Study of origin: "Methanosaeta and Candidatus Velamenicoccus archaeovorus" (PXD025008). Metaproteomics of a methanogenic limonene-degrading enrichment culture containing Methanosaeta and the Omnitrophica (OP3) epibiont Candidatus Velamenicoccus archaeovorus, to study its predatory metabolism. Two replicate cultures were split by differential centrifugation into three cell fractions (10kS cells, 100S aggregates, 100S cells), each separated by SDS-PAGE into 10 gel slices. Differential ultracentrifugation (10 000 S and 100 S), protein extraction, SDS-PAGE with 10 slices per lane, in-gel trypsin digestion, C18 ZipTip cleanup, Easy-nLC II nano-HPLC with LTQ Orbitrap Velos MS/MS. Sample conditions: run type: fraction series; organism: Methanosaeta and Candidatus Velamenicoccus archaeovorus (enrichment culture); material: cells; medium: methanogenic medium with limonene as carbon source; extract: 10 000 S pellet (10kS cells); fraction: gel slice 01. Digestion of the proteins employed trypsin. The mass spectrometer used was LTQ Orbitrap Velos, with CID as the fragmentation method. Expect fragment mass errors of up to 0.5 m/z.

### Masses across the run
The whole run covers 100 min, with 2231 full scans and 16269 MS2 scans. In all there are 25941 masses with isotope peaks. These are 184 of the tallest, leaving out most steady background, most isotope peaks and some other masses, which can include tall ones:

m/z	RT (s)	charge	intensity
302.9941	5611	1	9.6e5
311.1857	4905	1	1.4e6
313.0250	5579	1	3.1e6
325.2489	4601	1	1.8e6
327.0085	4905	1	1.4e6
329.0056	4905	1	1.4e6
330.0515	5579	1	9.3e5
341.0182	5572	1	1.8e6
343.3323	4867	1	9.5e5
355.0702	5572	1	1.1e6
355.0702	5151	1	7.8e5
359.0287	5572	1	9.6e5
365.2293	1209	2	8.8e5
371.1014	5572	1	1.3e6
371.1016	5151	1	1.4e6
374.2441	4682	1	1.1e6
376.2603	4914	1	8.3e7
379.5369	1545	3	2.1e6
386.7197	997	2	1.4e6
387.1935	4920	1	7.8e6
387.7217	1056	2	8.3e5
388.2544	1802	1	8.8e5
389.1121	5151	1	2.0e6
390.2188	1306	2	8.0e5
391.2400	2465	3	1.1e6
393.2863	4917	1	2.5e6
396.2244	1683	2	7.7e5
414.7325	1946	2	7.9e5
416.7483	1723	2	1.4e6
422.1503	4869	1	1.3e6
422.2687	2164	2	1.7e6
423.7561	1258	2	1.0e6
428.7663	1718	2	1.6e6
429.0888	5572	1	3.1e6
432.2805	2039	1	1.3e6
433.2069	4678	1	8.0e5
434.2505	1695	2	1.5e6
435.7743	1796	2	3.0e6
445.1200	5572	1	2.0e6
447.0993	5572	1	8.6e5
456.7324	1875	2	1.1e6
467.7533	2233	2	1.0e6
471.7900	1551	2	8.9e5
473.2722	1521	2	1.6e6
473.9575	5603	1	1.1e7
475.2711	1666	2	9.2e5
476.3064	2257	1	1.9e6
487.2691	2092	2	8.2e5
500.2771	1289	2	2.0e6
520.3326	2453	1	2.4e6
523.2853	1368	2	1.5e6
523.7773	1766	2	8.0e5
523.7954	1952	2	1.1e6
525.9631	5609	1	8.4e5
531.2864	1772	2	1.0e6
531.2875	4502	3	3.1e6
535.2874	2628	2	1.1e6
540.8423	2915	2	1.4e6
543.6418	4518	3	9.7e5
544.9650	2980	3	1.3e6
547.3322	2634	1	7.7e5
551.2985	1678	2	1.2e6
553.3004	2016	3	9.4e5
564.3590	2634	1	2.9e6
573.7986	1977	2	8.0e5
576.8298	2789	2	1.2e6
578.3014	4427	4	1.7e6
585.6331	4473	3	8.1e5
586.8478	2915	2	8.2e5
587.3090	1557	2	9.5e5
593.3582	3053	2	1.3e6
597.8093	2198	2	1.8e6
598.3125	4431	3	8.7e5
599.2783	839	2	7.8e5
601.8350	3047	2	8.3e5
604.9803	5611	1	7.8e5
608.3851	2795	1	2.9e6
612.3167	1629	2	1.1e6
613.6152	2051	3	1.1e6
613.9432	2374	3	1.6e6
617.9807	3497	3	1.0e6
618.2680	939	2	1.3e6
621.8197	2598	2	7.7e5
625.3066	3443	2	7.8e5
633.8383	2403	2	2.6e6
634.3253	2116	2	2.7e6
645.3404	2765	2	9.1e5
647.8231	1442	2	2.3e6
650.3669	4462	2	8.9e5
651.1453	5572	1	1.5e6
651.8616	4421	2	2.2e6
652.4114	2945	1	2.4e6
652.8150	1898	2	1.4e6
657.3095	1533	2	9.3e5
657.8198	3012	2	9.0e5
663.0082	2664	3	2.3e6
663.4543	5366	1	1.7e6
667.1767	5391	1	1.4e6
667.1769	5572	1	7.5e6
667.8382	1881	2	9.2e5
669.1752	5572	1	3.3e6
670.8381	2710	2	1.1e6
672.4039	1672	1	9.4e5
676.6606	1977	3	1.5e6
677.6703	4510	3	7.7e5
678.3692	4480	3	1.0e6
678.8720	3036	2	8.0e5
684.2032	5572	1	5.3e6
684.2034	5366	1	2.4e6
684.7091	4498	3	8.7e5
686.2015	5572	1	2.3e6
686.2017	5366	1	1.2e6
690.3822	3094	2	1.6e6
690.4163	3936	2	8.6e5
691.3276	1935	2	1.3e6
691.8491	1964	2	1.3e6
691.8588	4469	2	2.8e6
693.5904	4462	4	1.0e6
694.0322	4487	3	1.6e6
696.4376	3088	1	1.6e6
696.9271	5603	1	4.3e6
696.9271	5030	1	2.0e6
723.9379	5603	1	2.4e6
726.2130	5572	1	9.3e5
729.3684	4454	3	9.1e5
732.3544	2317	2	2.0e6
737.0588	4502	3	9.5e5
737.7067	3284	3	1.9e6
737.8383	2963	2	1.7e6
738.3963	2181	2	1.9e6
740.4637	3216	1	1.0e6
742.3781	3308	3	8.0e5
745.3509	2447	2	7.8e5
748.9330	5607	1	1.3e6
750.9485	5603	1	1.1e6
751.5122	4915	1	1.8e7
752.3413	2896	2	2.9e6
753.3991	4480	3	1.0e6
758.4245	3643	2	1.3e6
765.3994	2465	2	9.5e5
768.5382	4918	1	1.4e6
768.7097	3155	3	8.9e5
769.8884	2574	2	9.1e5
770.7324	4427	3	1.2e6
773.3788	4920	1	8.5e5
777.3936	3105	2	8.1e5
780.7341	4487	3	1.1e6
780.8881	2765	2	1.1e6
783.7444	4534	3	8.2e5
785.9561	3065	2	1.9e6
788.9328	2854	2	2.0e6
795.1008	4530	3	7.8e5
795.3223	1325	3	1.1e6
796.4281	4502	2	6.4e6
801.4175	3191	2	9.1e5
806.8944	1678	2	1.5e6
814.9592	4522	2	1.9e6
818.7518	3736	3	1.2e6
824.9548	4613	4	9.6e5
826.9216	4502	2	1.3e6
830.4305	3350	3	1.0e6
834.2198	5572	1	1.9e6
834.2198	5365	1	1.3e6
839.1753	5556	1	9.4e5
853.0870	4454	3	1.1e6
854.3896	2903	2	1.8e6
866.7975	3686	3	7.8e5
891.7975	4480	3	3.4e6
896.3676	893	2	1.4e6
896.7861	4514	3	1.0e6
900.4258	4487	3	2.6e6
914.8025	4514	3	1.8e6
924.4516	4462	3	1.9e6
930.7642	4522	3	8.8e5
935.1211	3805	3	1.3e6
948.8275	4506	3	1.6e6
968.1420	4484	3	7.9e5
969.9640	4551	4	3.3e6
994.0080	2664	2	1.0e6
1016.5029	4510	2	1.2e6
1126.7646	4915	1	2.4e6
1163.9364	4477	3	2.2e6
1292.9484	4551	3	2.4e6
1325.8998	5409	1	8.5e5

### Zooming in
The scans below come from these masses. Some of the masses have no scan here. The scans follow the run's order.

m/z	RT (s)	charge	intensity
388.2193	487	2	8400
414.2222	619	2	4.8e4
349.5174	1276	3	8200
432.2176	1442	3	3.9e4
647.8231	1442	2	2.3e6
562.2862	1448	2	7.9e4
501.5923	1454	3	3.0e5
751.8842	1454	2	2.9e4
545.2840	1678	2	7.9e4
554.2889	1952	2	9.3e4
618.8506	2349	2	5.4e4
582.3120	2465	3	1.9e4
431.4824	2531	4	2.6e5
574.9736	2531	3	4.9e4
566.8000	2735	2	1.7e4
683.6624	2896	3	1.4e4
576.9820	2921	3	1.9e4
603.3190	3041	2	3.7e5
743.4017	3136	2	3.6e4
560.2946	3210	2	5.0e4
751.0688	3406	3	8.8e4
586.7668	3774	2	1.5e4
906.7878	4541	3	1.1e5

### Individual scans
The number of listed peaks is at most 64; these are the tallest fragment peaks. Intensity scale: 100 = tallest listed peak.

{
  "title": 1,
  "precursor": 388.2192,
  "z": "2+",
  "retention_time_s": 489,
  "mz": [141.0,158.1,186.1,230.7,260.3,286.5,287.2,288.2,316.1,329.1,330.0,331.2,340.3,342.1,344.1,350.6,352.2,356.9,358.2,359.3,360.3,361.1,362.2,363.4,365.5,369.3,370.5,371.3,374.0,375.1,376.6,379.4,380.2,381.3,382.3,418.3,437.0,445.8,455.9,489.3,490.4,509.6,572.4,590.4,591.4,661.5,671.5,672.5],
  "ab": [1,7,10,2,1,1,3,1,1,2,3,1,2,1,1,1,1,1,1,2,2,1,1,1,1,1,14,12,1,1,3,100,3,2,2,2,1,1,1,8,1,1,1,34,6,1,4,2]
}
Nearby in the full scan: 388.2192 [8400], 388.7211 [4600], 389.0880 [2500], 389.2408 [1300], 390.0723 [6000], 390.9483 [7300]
Annotation:
a(2)	158.1
b(2)	186.1
b(3)	287.2
b(4)-H2O	340.3
prec-H2O++	379.4
y(4)	418.3
y(5)	489.3
y(5) iso1	490.4
y(6)	590.4
y(6) iso1	591.4
Putative IDs:
* NATAGTLK, probability 90%

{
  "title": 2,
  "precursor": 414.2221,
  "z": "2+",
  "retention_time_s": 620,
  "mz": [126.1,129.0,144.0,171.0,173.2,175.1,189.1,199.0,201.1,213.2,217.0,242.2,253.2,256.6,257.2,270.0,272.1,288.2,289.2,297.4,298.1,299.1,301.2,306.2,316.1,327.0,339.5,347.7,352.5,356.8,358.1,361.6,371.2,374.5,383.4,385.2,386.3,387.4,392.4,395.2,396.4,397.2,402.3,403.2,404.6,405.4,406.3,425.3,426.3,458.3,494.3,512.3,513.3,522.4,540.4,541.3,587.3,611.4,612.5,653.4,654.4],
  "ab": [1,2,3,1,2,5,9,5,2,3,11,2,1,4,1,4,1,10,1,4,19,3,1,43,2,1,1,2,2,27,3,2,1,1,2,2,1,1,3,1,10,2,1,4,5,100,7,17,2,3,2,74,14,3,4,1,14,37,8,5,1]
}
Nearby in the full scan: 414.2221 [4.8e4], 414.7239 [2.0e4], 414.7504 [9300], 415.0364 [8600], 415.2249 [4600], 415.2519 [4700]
Annotation:
y(1)	175.1
a(2)	189.1
b(2)-H2O	199.0
b(2)	217.0
y(2) or a(3)	288.2
b(3)-H2O	298.1
y(5)++	306.2
b(3)	316.1
y(6)++	356.8
b(4)-H2O	385.2
b(4)	403.2
prec-H2O++	405.4
y(3)	425.3
y(3) iso1	426.3
y(4)	512.3
y(4) iso1	513.3
b(5)-H2O	522.4
b(5)	540.4
b(5) iso1	541.3
y(5)	611.4
y(5) iso1	612.5
b(6)	653.4
b(6) iso1	654.4
Putative IDs:
* DTVSHIR, probability 99%

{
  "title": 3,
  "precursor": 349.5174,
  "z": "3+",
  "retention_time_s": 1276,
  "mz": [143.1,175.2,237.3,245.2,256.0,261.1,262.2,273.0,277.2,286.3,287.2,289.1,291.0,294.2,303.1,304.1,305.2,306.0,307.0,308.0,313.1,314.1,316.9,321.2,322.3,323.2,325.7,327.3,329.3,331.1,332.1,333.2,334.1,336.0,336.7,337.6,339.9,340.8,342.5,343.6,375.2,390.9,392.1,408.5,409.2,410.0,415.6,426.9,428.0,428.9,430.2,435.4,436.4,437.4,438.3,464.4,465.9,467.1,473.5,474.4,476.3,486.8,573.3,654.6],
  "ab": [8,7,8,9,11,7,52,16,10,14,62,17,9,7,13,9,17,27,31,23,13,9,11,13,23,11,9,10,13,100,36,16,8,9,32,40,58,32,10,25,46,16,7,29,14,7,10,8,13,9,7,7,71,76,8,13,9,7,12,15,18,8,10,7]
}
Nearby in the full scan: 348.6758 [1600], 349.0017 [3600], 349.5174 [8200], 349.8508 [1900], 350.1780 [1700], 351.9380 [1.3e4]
Annotation:
y(1)	175.2
y(5)++ or y(2)-H2O	286.3
b(5)++	287.2
b(3)	329.3
b(6)++	336.7
y(3)	375.2
y(4)	474.4
b(4)	476.3
b(5)	573.3
Putative IDs:
* RGDFPVAER, probability 80%

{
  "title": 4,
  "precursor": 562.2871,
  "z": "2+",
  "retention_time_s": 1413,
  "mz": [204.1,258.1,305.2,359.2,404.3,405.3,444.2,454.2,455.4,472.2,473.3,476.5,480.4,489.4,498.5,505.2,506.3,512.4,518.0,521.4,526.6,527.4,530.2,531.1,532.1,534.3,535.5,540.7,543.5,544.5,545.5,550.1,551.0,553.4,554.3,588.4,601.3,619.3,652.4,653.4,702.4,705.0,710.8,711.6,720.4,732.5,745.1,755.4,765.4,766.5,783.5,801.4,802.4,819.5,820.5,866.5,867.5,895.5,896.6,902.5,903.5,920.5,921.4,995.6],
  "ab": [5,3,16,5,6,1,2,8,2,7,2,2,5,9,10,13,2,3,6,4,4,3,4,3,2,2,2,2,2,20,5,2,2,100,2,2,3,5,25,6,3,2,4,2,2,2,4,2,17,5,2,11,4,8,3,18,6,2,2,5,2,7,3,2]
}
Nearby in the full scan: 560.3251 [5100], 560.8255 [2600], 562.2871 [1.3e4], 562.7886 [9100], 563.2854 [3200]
Annotation:
y(2)	204.1
b(3)	258.1
y(3)	305.2
b(4)	359.2
y(4)	404.3
y(4) iso1	405.3
a(5)	444.2
b(5)-H2O	454.2
b(5)-H2O iso1	455.4
b(5)	472.2
b(5) iso1	473.3
y(9)-H2O++	489.4
y(9)++	498.5
y(5)	505.2
y(5) iso1	506.3
prec-H2O++	553.4
b(6)-H2O	601.3
b(6)	619.3
y(6)	652.4
y(6) iso1	653.4
b(7)-H2O	702.4
b(7)	720.4
y(7)	765.4
y(7) iso1	766.5
b(8)-H2O	801.4
b(8)-H2O iso1	802.4
b(8)	819.5
b(8) iso1	820.5
y(8)	866.5
y(8) iso1	867.5
b(9)-H2O	902.5
b(9)-H2O iso1	903.5
b(9)	920.5
b(9) iso1	921.4
Putative IDs:
* AGETLM(ox)TVTGK, probability 99%

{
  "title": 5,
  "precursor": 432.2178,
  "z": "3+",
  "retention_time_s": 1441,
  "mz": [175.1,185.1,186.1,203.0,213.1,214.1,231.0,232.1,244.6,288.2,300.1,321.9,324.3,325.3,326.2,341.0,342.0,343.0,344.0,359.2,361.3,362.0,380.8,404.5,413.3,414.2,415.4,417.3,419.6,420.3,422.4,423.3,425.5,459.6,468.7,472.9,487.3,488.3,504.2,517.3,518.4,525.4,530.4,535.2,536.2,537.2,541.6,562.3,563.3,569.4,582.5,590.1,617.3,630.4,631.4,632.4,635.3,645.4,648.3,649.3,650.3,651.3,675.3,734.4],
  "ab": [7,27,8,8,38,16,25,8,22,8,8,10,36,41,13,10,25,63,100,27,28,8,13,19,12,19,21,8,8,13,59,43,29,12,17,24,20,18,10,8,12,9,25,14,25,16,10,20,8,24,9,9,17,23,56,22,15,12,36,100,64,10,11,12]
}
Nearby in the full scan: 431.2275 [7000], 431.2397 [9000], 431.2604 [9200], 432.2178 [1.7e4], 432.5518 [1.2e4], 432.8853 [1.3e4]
Annotation:
y(1)	175.1
y(2)	288.2
y(3)	359.2
b(9)++	468.7
y(4)	487.3
b(10)++	504.2
b(7)	645.4
Putative IDs:
* LQSGGSDYQAIR, probability 99%

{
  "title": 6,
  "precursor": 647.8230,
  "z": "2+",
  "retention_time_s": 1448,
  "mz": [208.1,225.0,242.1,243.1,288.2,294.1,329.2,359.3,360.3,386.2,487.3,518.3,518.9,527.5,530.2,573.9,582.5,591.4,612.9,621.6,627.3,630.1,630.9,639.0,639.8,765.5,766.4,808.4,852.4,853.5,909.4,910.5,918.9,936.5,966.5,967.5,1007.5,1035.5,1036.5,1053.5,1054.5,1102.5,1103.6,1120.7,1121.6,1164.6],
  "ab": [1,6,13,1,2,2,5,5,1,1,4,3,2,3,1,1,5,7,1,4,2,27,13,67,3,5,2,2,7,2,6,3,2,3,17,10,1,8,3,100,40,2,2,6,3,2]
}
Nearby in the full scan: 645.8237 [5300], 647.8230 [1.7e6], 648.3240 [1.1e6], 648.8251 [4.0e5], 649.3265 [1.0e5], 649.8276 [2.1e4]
Same neutral mass as scan 5, in a different charge state and at about the same time. Recurring here: that scan's y(2), y(3) and y(4).
Annotation:
b(2)-NH3	225.0
b(2)	242.1
y(2)	288.2
b(3)	329.2
y(3)	359.3
y(3) iso1	360.3
b(4)	386.2
y(4)	487.3
y(10)-H2O++	518.3
y(10)++	527.5
b(6)	530.2
y(11)++	591.4
prec-H2O++	639.0
y(6)	765.5
y(6) iso1	766.4
b(8)	808.4
y(7)	852.4
y(7) iso1	853.5
y(8)	909.4
y(8) iso1	910.5
b(9)	936.5
y(9)	966.5
y(9) iso1	967.5
b(10)	1007.5
y(10)-H2O	1035.5
y(10)	1053.5
y(10) iso1	1054.5
b(11)-H2O	1102.5
b(11)	1120.7
b(11) iso1	1121.6
Putative IDs:
* LQSGGSDYQAIR, probability 99%

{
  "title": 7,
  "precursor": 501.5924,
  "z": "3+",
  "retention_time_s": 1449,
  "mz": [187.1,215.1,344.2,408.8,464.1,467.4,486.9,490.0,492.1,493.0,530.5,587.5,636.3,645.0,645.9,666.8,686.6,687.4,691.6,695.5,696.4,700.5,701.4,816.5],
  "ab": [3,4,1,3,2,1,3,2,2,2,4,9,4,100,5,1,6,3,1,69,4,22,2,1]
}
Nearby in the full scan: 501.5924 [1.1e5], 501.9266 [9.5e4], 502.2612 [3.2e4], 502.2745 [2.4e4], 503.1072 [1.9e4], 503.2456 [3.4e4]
Annotation:
a(2)	187.1
b(2)	215.1
y(7)++	408.8
y(8)++	486.9
y(9)++	530.5
y(10)++	587.5
y(11)++	645.0
y(12)-H2O++	686.6
y(12)++	695.5
y(7)	816.5
Putative IDs:
* ITDNSRPLMVNDK, probability 99%

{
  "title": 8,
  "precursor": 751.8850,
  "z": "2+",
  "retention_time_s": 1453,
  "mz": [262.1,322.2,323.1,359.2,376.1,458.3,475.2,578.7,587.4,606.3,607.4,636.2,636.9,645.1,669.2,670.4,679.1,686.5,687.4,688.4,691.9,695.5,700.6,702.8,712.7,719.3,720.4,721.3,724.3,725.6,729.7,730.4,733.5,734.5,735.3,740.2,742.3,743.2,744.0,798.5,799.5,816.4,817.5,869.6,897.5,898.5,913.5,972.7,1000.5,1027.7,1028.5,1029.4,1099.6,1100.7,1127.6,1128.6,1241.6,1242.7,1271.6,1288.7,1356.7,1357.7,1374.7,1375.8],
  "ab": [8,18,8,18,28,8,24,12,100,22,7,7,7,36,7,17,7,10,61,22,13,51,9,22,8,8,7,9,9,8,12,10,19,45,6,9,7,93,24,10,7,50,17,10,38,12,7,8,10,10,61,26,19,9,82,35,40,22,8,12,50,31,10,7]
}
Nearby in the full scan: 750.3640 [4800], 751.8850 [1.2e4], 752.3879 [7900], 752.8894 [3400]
Same neutral mass as scan 7, at another charge and at about the same time. Shared peaks include that scan's y(7), y(10)++, y(11)++ and y(12)++.
Annotation:
y(2)	262.1
y(3)-NH3	359.2
y(3)	376.1
y(4)-NH3	458.3
y(4)	475.2
y(10)++	587.4
y(5)	606.3
y(5) iso1	607.4
y(11)++	645.1
y(12)-H2O++	686.5
b(6)	687.4
b(6) iso1	688.4
y(12)++	695.5
y(6)	719.3
prec-H2O++	743.2
y(7)-H2O	798.5
y(7)	816.4
y(7) iso1	817.5
b(8)	897.5
b(8) iso1	898.5
y(8)	972.7
a(9)	1000.5
b(9)	1028.5
b(9) iso1	1029.4
a(10)	1099.6
b(10)	1127.6
b(10) iso1	1128.6
b(11)	1241.6
b(11) iso1	1242.7
y(11)-NH3	1271.6
y(11)	1288.7
b(12)	1356.7
b(12) iso1	1357.7
Putative IDs:
* ITDNSRPLMVNDK, probability 99%

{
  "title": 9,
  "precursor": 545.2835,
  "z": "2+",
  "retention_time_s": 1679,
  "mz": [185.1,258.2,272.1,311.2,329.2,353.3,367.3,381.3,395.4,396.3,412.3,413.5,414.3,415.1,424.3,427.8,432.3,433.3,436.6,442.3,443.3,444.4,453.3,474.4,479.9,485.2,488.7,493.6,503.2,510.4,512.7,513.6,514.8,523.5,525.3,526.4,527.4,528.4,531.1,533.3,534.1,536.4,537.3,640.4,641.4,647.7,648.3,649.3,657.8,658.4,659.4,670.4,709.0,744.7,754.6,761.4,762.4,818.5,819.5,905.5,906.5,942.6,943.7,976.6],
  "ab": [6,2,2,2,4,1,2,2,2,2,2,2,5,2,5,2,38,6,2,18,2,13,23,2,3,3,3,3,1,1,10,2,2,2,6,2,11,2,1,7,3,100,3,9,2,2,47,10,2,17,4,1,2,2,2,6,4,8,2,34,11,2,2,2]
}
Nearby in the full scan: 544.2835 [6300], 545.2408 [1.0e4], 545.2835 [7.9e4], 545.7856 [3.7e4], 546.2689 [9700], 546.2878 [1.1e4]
Annotation:
b(2)	185.1
b(3)	272.1
b(4)	329.2
y(7)++	381.3
b(5)-H2O	424.3
y(4)	432.3
y(4) iso1	433.3
b(5)	442.3
b(5) iso1	443.3
y(9)-H2O++	444.4
y(9)++	453.3
b(6)-H2O	525.3
b(6)-H2O iso1	526.4
prec-H2O++	536.4
b(7)-H2O	640.4
b(7)-H2O iso1	641.4
y(6)	648.3
y(6) iso1	649.3
b(7)	658.4
b(7) iso1	659.4
y(7)	761.4
y(8)	818.5
y(8) iso1	819.5
y(9)	905.5
y(9) iso1	906.5
Putative IDs:
* LASGITDPGMK, probability 99%

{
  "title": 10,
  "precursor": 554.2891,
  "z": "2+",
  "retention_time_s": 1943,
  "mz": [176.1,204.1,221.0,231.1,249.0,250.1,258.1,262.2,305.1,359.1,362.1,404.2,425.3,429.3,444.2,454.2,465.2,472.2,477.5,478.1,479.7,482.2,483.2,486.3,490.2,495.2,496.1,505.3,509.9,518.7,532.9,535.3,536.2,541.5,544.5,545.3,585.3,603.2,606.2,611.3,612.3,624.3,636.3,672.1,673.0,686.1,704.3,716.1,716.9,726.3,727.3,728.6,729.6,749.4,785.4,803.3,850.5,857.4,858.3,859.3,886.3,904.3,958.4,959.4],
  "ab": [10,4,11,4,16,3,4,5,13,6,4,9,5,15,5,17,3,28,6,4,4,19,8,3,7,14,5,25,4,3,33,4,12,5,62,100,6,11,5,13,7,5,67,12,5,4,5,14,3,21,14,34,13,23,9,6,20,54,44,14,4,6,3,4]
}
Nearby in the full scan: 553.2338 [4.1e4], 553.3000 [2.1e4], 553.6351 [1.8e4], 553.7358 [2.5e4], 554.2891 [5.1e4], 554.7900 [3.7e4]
Compared with scan 4, the neutral mass is about 16.00 Da lighter. Shared peaks include scan 4's b(3), b(4), b(5), y(2), y(3), y(4) and y(5). Moved by the same mass: that scan's b(6) to 603.2, b(7) to 704.3, b(8) to 803.3, b(9) to 904.3, y(6) to 636.3.
Annotation:
y(2)	204.1
b(3)	258.1
y(3)	305.1
b(4)	359.1
y(4)	404.2
a(5)	444.2
b(5)-H2O	454.2
b(5)	472.2
y(5)	505.3
prec-H2O++	545.3
b(6)-H2O	585.3
b(6)	603.2
y(6)	636.3
b(7)	704.3
y(7)	749.4
b(8)-H2O	785.4
b(8)	803.3
y(8)	850.5
b(9)-H2O	886.3
b(9)	904.3
Putative IDs:
* AGETLMTVTGK, probability 99%

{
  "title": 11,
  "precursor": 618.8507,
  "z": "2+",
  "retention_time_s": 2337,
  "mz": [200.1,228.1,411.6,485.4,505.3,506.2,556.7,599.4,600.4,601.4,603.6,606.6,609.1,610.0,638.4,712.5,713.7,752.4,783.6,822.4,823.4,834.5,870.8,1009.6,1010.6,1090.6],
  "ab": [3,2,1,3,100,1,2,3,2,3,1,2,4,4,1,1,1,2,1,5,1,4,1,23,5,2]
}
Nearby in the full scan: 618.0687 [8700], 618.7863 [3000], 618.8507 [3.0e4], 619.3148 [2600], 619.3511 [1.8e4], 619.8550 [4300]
Annotation:
a(2)	200.1
b(2)	228.1
y(4)	485.4
y(9)++	505.3
y(5)	599.4
prec-H2O++	610.0
b(6)	638.4
b(7)	752.4
y(9)	1009.6
y(9) iso1	1010.6
b(10)	1090.6
Putative IDs:
* NIPEALNPQIK, probability 99%

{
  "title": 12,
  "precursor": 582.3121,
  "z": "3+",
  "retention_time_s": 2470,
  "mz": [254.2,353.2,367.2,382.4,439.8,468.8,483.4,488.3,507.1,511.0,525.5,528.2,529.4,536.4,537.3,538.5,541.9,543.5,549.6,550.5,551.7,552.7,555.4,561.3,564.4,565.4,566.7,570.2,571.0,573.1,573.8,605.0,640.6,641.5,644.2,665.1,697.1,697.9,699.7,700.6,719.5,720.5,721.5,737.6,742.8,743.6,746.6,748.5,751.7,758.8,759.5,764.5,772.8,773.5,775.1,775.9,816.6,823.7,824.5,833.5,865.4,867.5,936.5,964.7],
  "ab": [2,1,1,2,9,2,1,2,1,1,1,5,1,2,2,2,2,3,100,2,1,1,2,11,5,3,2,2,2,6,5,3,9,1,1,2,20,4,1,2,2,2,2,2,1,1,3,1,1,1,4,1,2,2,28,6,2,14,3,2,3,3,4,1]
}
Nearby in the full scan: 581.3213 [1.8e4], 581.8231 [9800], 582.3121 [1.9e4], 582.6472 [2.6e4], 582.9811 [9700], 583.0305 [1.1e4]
Annotation:
y(7)++	439.8
y(4)	488.3
y(16)+++	549.6
y(10)++	561.3
y(11)++	605.0
y(12)++	640.6
y(13)++	697.1
y(15)++	775.1
y(16)++	823.7
b(10)	867.5
Putative IDs:
* VPGVLASAGDDKM(ox)SLIR, probability 99%

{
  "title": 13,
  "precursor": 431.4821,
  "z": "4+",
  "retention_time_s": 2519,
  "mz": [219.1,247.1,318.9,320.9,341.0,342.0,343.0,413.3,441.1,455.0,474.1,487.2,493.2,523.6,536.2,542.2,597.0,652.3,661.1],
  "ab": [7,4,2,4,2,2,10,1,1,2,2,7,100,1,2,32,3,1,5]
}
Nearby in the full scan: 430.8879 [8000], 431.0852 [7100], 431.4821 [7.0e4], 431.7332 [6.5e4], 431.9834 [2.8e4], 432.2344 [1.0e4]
Annotation:
a(2)	219.1
b(2)	247.1
y(6)++	342.0
y(13)+++	493.2
y(14)+++	542.2
y(10)++	597.0
y(11)++	661.1
Putative IDs:
* VFGVQFHPEVVHTAR, probability 99%

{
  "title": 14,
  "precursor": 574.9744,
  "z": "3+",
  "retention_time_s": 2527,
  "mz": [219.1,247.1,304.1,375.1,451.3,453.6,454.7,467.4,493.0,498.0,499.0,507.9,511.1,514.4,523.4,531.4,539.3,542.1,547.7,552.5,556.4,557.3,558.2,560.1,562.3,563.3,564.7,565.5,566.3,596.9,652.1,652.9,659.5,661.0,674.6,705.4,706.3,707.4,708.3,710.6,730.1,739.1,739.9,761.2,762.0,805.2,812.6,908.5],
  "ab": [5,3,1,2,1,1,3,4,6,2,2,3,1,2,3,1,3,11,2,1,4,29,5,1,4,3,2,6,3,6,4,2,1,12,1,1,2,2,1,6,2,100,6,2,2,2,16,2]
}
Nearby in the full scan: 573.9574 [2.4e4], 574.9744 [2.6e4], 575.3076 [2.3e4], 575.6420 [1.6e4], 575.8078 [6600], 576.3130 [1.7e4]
Same neutral mass as scan 13, at another charge and at about the same time. The peaks in common include that scan's b(2), y(10)++, y(11)++ and y(14)+++.
Annotation:
a(2)	219.1
b(2)	247.1
y(8)++	454.7
y(9)++	523.4
y(14)+++	542.1
y(10)++	596.9
y(11)++	661.0
y(12)++	710.6
y(13)++	739.1
y(14)++	812.6
y(8)	908.5
Putative IDs:
* VFGVQFHPEVVHTAR, probability 99%

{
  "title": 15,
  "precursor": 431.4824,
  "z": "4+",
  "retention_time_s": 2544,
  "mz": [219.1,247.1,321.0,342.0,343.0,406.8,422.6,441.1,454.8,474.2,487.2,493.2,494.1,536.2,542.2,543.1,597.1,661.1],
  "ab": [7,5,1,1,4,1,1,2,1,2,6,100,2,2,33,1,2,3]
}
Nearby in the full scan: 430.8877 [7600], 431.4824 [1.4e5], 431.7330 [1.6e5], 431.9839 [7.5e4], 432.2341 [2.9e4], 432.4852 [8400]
Same neutral mass as scan 14, at another charge and at about the same time. Shared peaks include that scan's b(2), y(10)++, y(11)++ and y(14)+++.
Annotation:
a(2)	219.1
b(2)	247.1
y(12)+++	474.2
y(13)+++	493.2
y(14)+++	542.2
y(10)++	597.1
y(11)++	661.1
Putative IDs:
* VFGVQFHPEVVHTAR, probability 99%

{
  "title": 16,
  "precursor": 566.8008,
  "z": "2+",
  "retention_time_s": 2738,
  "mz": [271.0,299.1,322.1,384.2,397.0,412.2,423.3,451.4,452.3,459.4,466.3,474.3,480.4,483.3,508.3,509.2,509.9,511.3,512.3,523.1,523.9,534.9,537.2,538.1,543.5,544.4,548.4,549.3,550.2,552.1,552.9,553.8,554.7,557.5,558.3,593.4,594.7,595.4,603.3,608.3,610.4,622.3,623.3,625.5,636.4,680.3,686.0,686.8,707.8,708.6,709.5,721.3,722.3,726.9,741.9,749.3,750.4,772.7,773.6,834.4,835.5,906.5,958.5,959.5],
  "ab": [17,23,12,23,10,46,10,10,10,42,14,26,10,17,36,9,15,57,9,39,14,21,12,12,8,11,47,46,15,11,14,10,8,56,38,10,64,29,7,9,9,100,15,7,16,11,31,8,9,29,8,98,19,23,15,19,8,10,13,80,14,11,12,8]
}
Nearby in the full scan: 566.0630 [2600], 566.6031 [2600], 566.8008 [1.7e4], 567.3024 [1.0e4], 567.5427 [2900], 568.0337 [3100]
Annotation:
b(4)	299.1
y(2)	322.1
b(5)	412.2
y(7)++	474.3
y(3)	508.3
y(3) iso1	509.2
y(8)++	509.9
b(6)	511.3
b(6) iso1	512.3
prec-H2O++	557.5
b(7)-NH3	608.3
y(4)	622.3
y(4) iso1	623.3
b(7)	625.5
y(5)	721.3
y(5) iso1	722.3
y(6)	834.4
y(6) iso1	835.5
b(9)	958.5
b(9) iso1	959.5
Putative IDs:
* GGAILVNWM(ox)R, probability 99%

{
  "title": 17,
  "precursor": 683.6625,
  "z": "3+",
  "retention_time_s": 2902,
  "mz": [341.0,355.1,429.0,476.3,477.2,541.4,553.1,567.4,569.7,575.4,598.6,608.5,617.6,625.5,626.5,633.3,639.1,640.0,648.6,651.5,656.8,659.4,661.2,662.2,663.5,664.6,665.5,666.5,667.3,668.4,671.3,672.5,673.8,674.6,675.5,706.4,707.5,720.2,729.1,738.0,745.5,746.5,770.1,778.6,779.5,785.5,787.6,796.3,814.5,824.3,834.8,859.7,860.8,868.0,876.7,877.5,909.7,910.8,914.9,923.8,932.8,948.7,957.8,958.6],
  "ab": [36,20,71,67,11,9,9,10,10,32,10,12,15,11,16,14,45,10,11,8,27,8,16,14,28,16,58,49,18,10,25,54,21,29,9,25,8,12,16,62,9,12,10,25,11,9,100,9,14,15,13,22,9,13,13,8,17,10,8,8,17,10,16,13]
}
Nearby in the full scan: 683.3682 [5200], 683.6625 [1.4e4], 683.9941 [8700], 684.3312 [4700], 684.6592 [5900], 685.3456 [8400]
Annotation:
b(4)	429.0
y(4)	476.3
y(4) iso1	477.2
y(5)	575.4
b(11)++	608.5
b(12)++	672.5
y(6)	706.4
y(6) iso1	707.5
b(13)++	738.0
y(13)++	746.5
b(7)	785.5
b(14)++	787.6
y(15)++	868.0
b(16)++	909.7
y(16)++	932.8
Putative IDs:
* NAENEKVLDDSQMVPFGR, probability 99%

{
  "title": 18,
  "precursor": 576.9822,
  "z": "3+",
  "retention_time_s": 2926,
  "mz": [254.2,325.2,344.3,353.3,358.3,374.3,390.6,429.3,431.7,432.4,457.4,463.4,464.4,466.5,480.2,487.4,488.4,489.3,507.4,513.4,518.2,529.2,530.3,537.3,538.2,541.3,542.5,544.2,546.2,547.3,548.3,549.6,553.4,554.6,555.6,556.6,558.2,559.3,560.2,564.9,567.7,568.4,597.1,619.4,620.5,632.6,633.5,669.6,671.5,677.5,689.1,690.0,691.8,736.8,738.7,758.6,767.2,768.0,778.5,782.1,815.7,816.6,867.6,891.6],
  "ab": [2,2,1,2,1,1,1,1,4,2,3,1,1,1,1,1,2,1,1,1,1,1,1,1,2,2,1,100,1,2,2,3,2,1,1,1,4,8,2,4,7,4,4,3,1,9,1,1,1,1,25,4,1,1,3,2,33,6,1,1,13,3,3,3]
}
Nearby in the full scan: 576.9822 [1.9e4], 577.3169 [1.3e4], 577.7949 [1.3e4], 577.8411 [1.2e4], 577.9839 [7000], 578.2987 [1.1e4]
Against scan 12, this peptide measures about 15.99 Da lighter. Recurring here: that scan's b(10) and y(4). Moved by the same mass, divided by the ion's charge: that scan's y(11)++ to 597.1, y(12)++ to 632.6, y(13)++ to 689.1, y(15)++ to 767.2, y(16)++ to 815.7.
Annotation:
y(4)	488.4
y(16)+++	544.2
y(11)++	597.1
y(5)	619.4
y(5) iso1	620.5
y(12)++	632.6
y(13)++	689.1
y(14)++	738.7
y(15)++	767.2
y(16)++	815.7
b(10)	867.6
Putative IDs:
* VPGVLASAGDDKMSLIR, probability 99%

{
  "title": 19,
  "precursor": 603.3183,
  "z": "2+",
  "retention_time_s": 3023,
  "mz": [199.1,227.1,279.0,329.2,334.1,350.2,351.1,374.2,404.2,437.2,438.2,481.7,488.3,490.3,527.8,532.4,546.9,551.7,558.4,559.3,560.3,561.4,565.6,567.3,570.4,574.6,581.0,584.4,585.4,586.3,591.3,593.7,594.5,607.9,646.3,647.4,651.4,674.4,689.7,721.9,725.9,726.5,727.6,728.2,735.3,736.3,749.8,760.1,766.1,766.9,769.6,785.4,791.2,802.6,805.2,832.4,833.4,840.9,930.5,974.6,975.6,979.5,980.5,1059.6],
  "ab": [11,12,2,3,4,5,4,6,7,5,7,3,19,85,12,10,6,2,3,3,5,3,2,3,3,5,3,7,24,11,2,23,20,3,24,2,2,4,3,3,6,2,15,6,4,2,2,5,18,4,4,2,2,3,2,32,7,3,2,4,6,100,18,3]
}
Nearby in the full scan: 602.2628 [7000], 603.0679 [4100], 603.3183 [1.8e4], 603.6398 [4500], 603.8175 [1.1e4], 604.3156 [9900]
Annotation:
a(2)	199.1
b(2)	227.1
y(3)-H2O	329.2
b(3)	374.2
y(4)	404.2
y(8)++	490.3
y(5) or a(4)	532.4
b(4)	560.3
b(4) iso1	561.4
y(6)	646.3
y(6) iso1	647.4
b(5)	674.4
b(6)-NH3	785.4
b(6)	802.6
y(7)	832.4
y(7) iso1	833.4
b(8)	930.5
y(8)	979.5
y(8) iso1	980.5
b(9)	1059.6
Putative IDs:
* LIFWNQGAEK, probability 99%

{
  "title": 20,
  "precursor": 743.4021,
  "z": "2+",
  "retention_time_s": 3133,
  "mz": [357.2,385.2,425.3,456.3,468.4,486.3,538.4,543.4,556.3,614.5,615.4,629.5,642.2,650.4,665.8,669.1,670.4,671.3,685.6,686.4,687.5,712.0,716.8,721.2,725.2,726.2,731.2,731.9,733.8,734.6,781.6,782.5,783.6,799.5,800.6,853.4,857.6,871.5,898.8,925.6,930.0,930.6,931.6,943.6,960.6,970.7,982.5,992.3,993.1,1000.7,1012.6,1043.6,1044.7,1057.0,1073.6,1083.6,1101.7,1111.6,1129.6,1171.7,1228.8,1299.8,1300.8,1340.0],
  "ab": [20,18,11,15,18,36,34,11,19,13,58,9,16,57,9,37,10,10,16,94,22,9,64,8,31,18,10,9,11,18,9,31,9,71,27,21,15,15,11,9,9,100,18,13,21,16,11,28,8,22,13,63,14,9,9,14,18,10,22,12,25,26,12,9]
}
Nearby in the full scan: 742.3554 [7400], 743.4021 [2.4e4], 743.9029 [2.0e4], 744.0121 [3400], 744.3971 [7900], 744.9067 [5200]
Annotation:
y(3)	357.2
b(5)-H2O	425.3
y(4)-H2O	468.4
y(4)	486.3
b(6)-H2O	538.4
b(6)	556.3
y(5)	615.4
y(12)++	650.4
y(6)	686.4
prec-H2O++	734.6
b(8)-H2O or y(7)-NH3	782.5
y(7)	799.5
b(9)-H2O	853.4
b(9)	871.5
y(8)	930.6
y(8) iso1	931.6
b(10)-H2O	982.5
b(10)	1000.7
y(9)	1043.6
y(9) iso1	1044.7
a(11)	1101.7
b(11)-H2O	1111.6
b(11)	1129.6
y(10)	1171.7
y(11)	1228.8
y(12)	1299.8
y(12) iso1	1300.8
Putative IDs:
* SVAGQLMIAEEPLK, probability 99%

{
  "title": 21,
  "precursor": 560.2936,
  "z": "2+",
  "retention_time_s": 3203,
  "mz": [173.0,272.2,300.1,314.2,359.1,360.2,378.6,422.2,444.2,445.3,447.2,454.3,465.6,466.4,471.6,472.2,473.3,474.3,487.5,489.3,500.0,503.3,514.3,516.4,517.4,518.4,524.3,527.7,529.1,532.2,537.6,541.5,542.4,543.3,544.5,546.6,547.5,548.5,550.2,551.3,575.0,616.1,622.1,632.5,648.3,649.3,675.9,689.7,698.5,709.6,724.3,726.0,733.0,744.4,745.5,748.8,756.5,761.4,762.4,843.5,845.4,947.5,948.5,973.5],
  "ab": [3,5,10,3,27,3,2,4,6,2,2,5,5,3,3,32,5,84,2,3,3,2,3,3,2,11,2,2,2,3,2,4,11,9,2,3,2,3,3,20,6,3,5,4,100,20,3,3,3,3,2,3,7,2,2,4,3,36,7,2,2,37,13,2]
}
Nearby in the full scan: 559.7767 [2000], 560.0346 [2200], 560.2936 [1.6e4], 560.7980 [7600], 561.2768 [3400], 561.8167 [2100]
Annotation:
b(2)	173.0
b(3)	359.1
b(3) iso1	360.2
y(3)	422.2
a(4)	444.2
b(4)-H2O	454.3
b(4)	472.2
b(4) iso1	473.3
y(7)++	474.3
y(5)	648.3
y(5) iso1	649.3
b(6)	698.5
y(6)-NH3	744.4
y(6)	761.4
y(6) iso1	762.4
b(7)	845.4
y(7)	947.5
y(7) iso1	948.5
b(8)	973.5
Putative IDs:
* TAWLPEFQK, probability 99%

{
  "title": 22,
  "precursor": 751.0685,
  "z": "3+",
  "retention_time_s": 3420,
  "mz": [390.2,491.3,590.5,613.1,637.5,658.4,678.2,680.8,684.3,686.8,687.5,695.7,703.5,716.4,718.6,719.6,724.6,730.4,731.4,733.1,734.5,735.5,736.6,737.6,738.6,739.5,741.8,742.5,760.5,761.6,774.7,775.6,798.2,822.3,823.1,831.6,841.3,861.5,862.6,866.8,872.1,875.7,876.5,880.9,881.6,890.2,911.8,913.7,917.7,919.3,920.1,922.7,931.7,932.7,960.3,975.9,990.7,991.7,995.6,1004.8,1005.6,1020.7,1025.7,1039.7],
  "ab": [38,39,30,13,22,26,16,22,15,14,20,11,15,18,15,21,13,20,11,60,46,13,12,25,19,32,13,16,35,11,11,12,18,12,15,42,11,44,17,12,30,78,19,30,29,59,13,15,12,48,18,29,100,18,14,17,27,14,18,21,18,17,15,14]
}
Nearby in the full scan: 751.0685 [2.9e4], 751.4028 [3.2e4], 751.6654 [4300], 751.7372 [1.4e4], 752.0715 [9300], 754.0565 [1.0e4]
Annotation:
y(4)	390.2
y(5)	491.3
y(6)	590.5
y(7)	703.5
y(8)	760.5
y(8) iso1	761.6
b(16)++	831.6
y(9)	861.5
y(9) iso1	862.6
b(17)++	880.9
b(18)++	931.7
b(19)++	960.3
b(20)++	995.6
Putative IDs:
* LLTGNKEDIGYSVTGLVTGASR, probability 90%

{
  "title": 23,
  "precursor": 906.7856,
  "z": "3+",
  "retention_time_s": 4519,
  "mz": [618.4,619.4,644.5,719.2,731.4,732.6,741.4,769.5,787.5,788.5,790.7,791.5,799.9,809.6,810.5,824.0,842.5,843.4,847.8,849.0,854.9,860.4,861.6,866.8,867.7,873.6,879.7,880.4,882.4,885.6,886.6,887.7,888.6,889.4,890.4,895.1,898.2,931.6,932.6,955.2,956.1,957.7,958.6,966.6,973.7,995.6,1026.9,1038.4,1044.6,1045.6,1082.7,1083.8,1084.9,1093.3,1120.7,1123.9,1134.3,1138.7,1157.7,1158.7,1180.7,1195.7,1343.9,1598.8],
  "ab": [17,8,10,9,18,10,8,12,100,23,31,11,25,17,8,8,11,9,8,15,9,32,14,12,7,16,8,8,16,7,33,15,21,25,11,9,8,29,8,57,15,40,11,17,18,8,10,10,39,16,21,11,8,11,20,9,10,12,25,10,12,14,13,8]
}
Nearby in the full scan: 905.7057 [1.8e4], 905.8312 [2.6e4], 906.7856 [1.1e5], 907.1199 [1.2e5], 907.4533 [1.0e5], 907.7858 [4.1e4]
Annotation:
b(15)-H2O++	741.4
y(7)-H2O	769.5
y(7)	787.5
y(7) iso1	788.5
b(16)++	799.9
b(17)++	873.6
y(8)	886.6
y(8) iso1	887.7
b(19)-H2O++	957.7
b(19)++	966.6
y(9)	973.7
b(10)	1082.7
b(10) iso1	1083.8
y(10)	1120.7
y(22)-H2O++	1134.3
b(23)++	1180.7
b(16)	1598.8
Putative IDs:
* GNVYVGEAEYDASSGVFSVPLAFALR, probability 90%

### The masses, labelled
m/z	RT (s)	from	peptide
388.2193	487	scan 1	NATAGTLK
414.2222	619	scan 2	DTVSHIR
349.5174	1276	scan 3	RGDFPVAER (uncertain)
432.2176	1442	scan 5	LQSGGSDYQAIR
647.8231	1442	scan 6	LQSGGSDYQAIR
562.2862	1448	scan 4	AGETLM(ox)TVTGK
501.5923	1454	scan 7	ITDNSRPLMVNDK
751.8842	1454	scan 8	ITDNSRPLMVNDK
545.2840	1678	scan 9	LASGITDPGMK
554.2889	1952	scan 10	AGETLMTVTGK
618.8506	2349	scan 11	NIPEALNPQIK
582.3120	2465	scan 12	VPGVLASAGDDKM(ox)SLIR
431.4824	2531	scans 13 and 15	VFGVQFHPEVVHTAR
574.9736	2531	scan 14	VFGVQFHPEVVHTAR
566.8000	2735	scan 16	GGAILVNWM(ox)R
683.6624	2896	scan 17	NAENEKVLDDSQMVPFGR
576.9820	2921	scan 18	VPGVLASAGDDKMSLIR
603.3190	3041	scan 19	LIFWNQGAEK
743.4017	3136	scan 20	SVAGQLMIAEEPLK
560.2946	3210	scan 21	TAWLPEFQK
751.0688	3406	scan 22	LLTGNKEDIGYSVTGLVTGASR
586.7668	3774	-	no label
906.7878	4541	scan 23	GNVYVGEAEYDASSGVFSVPLAFALR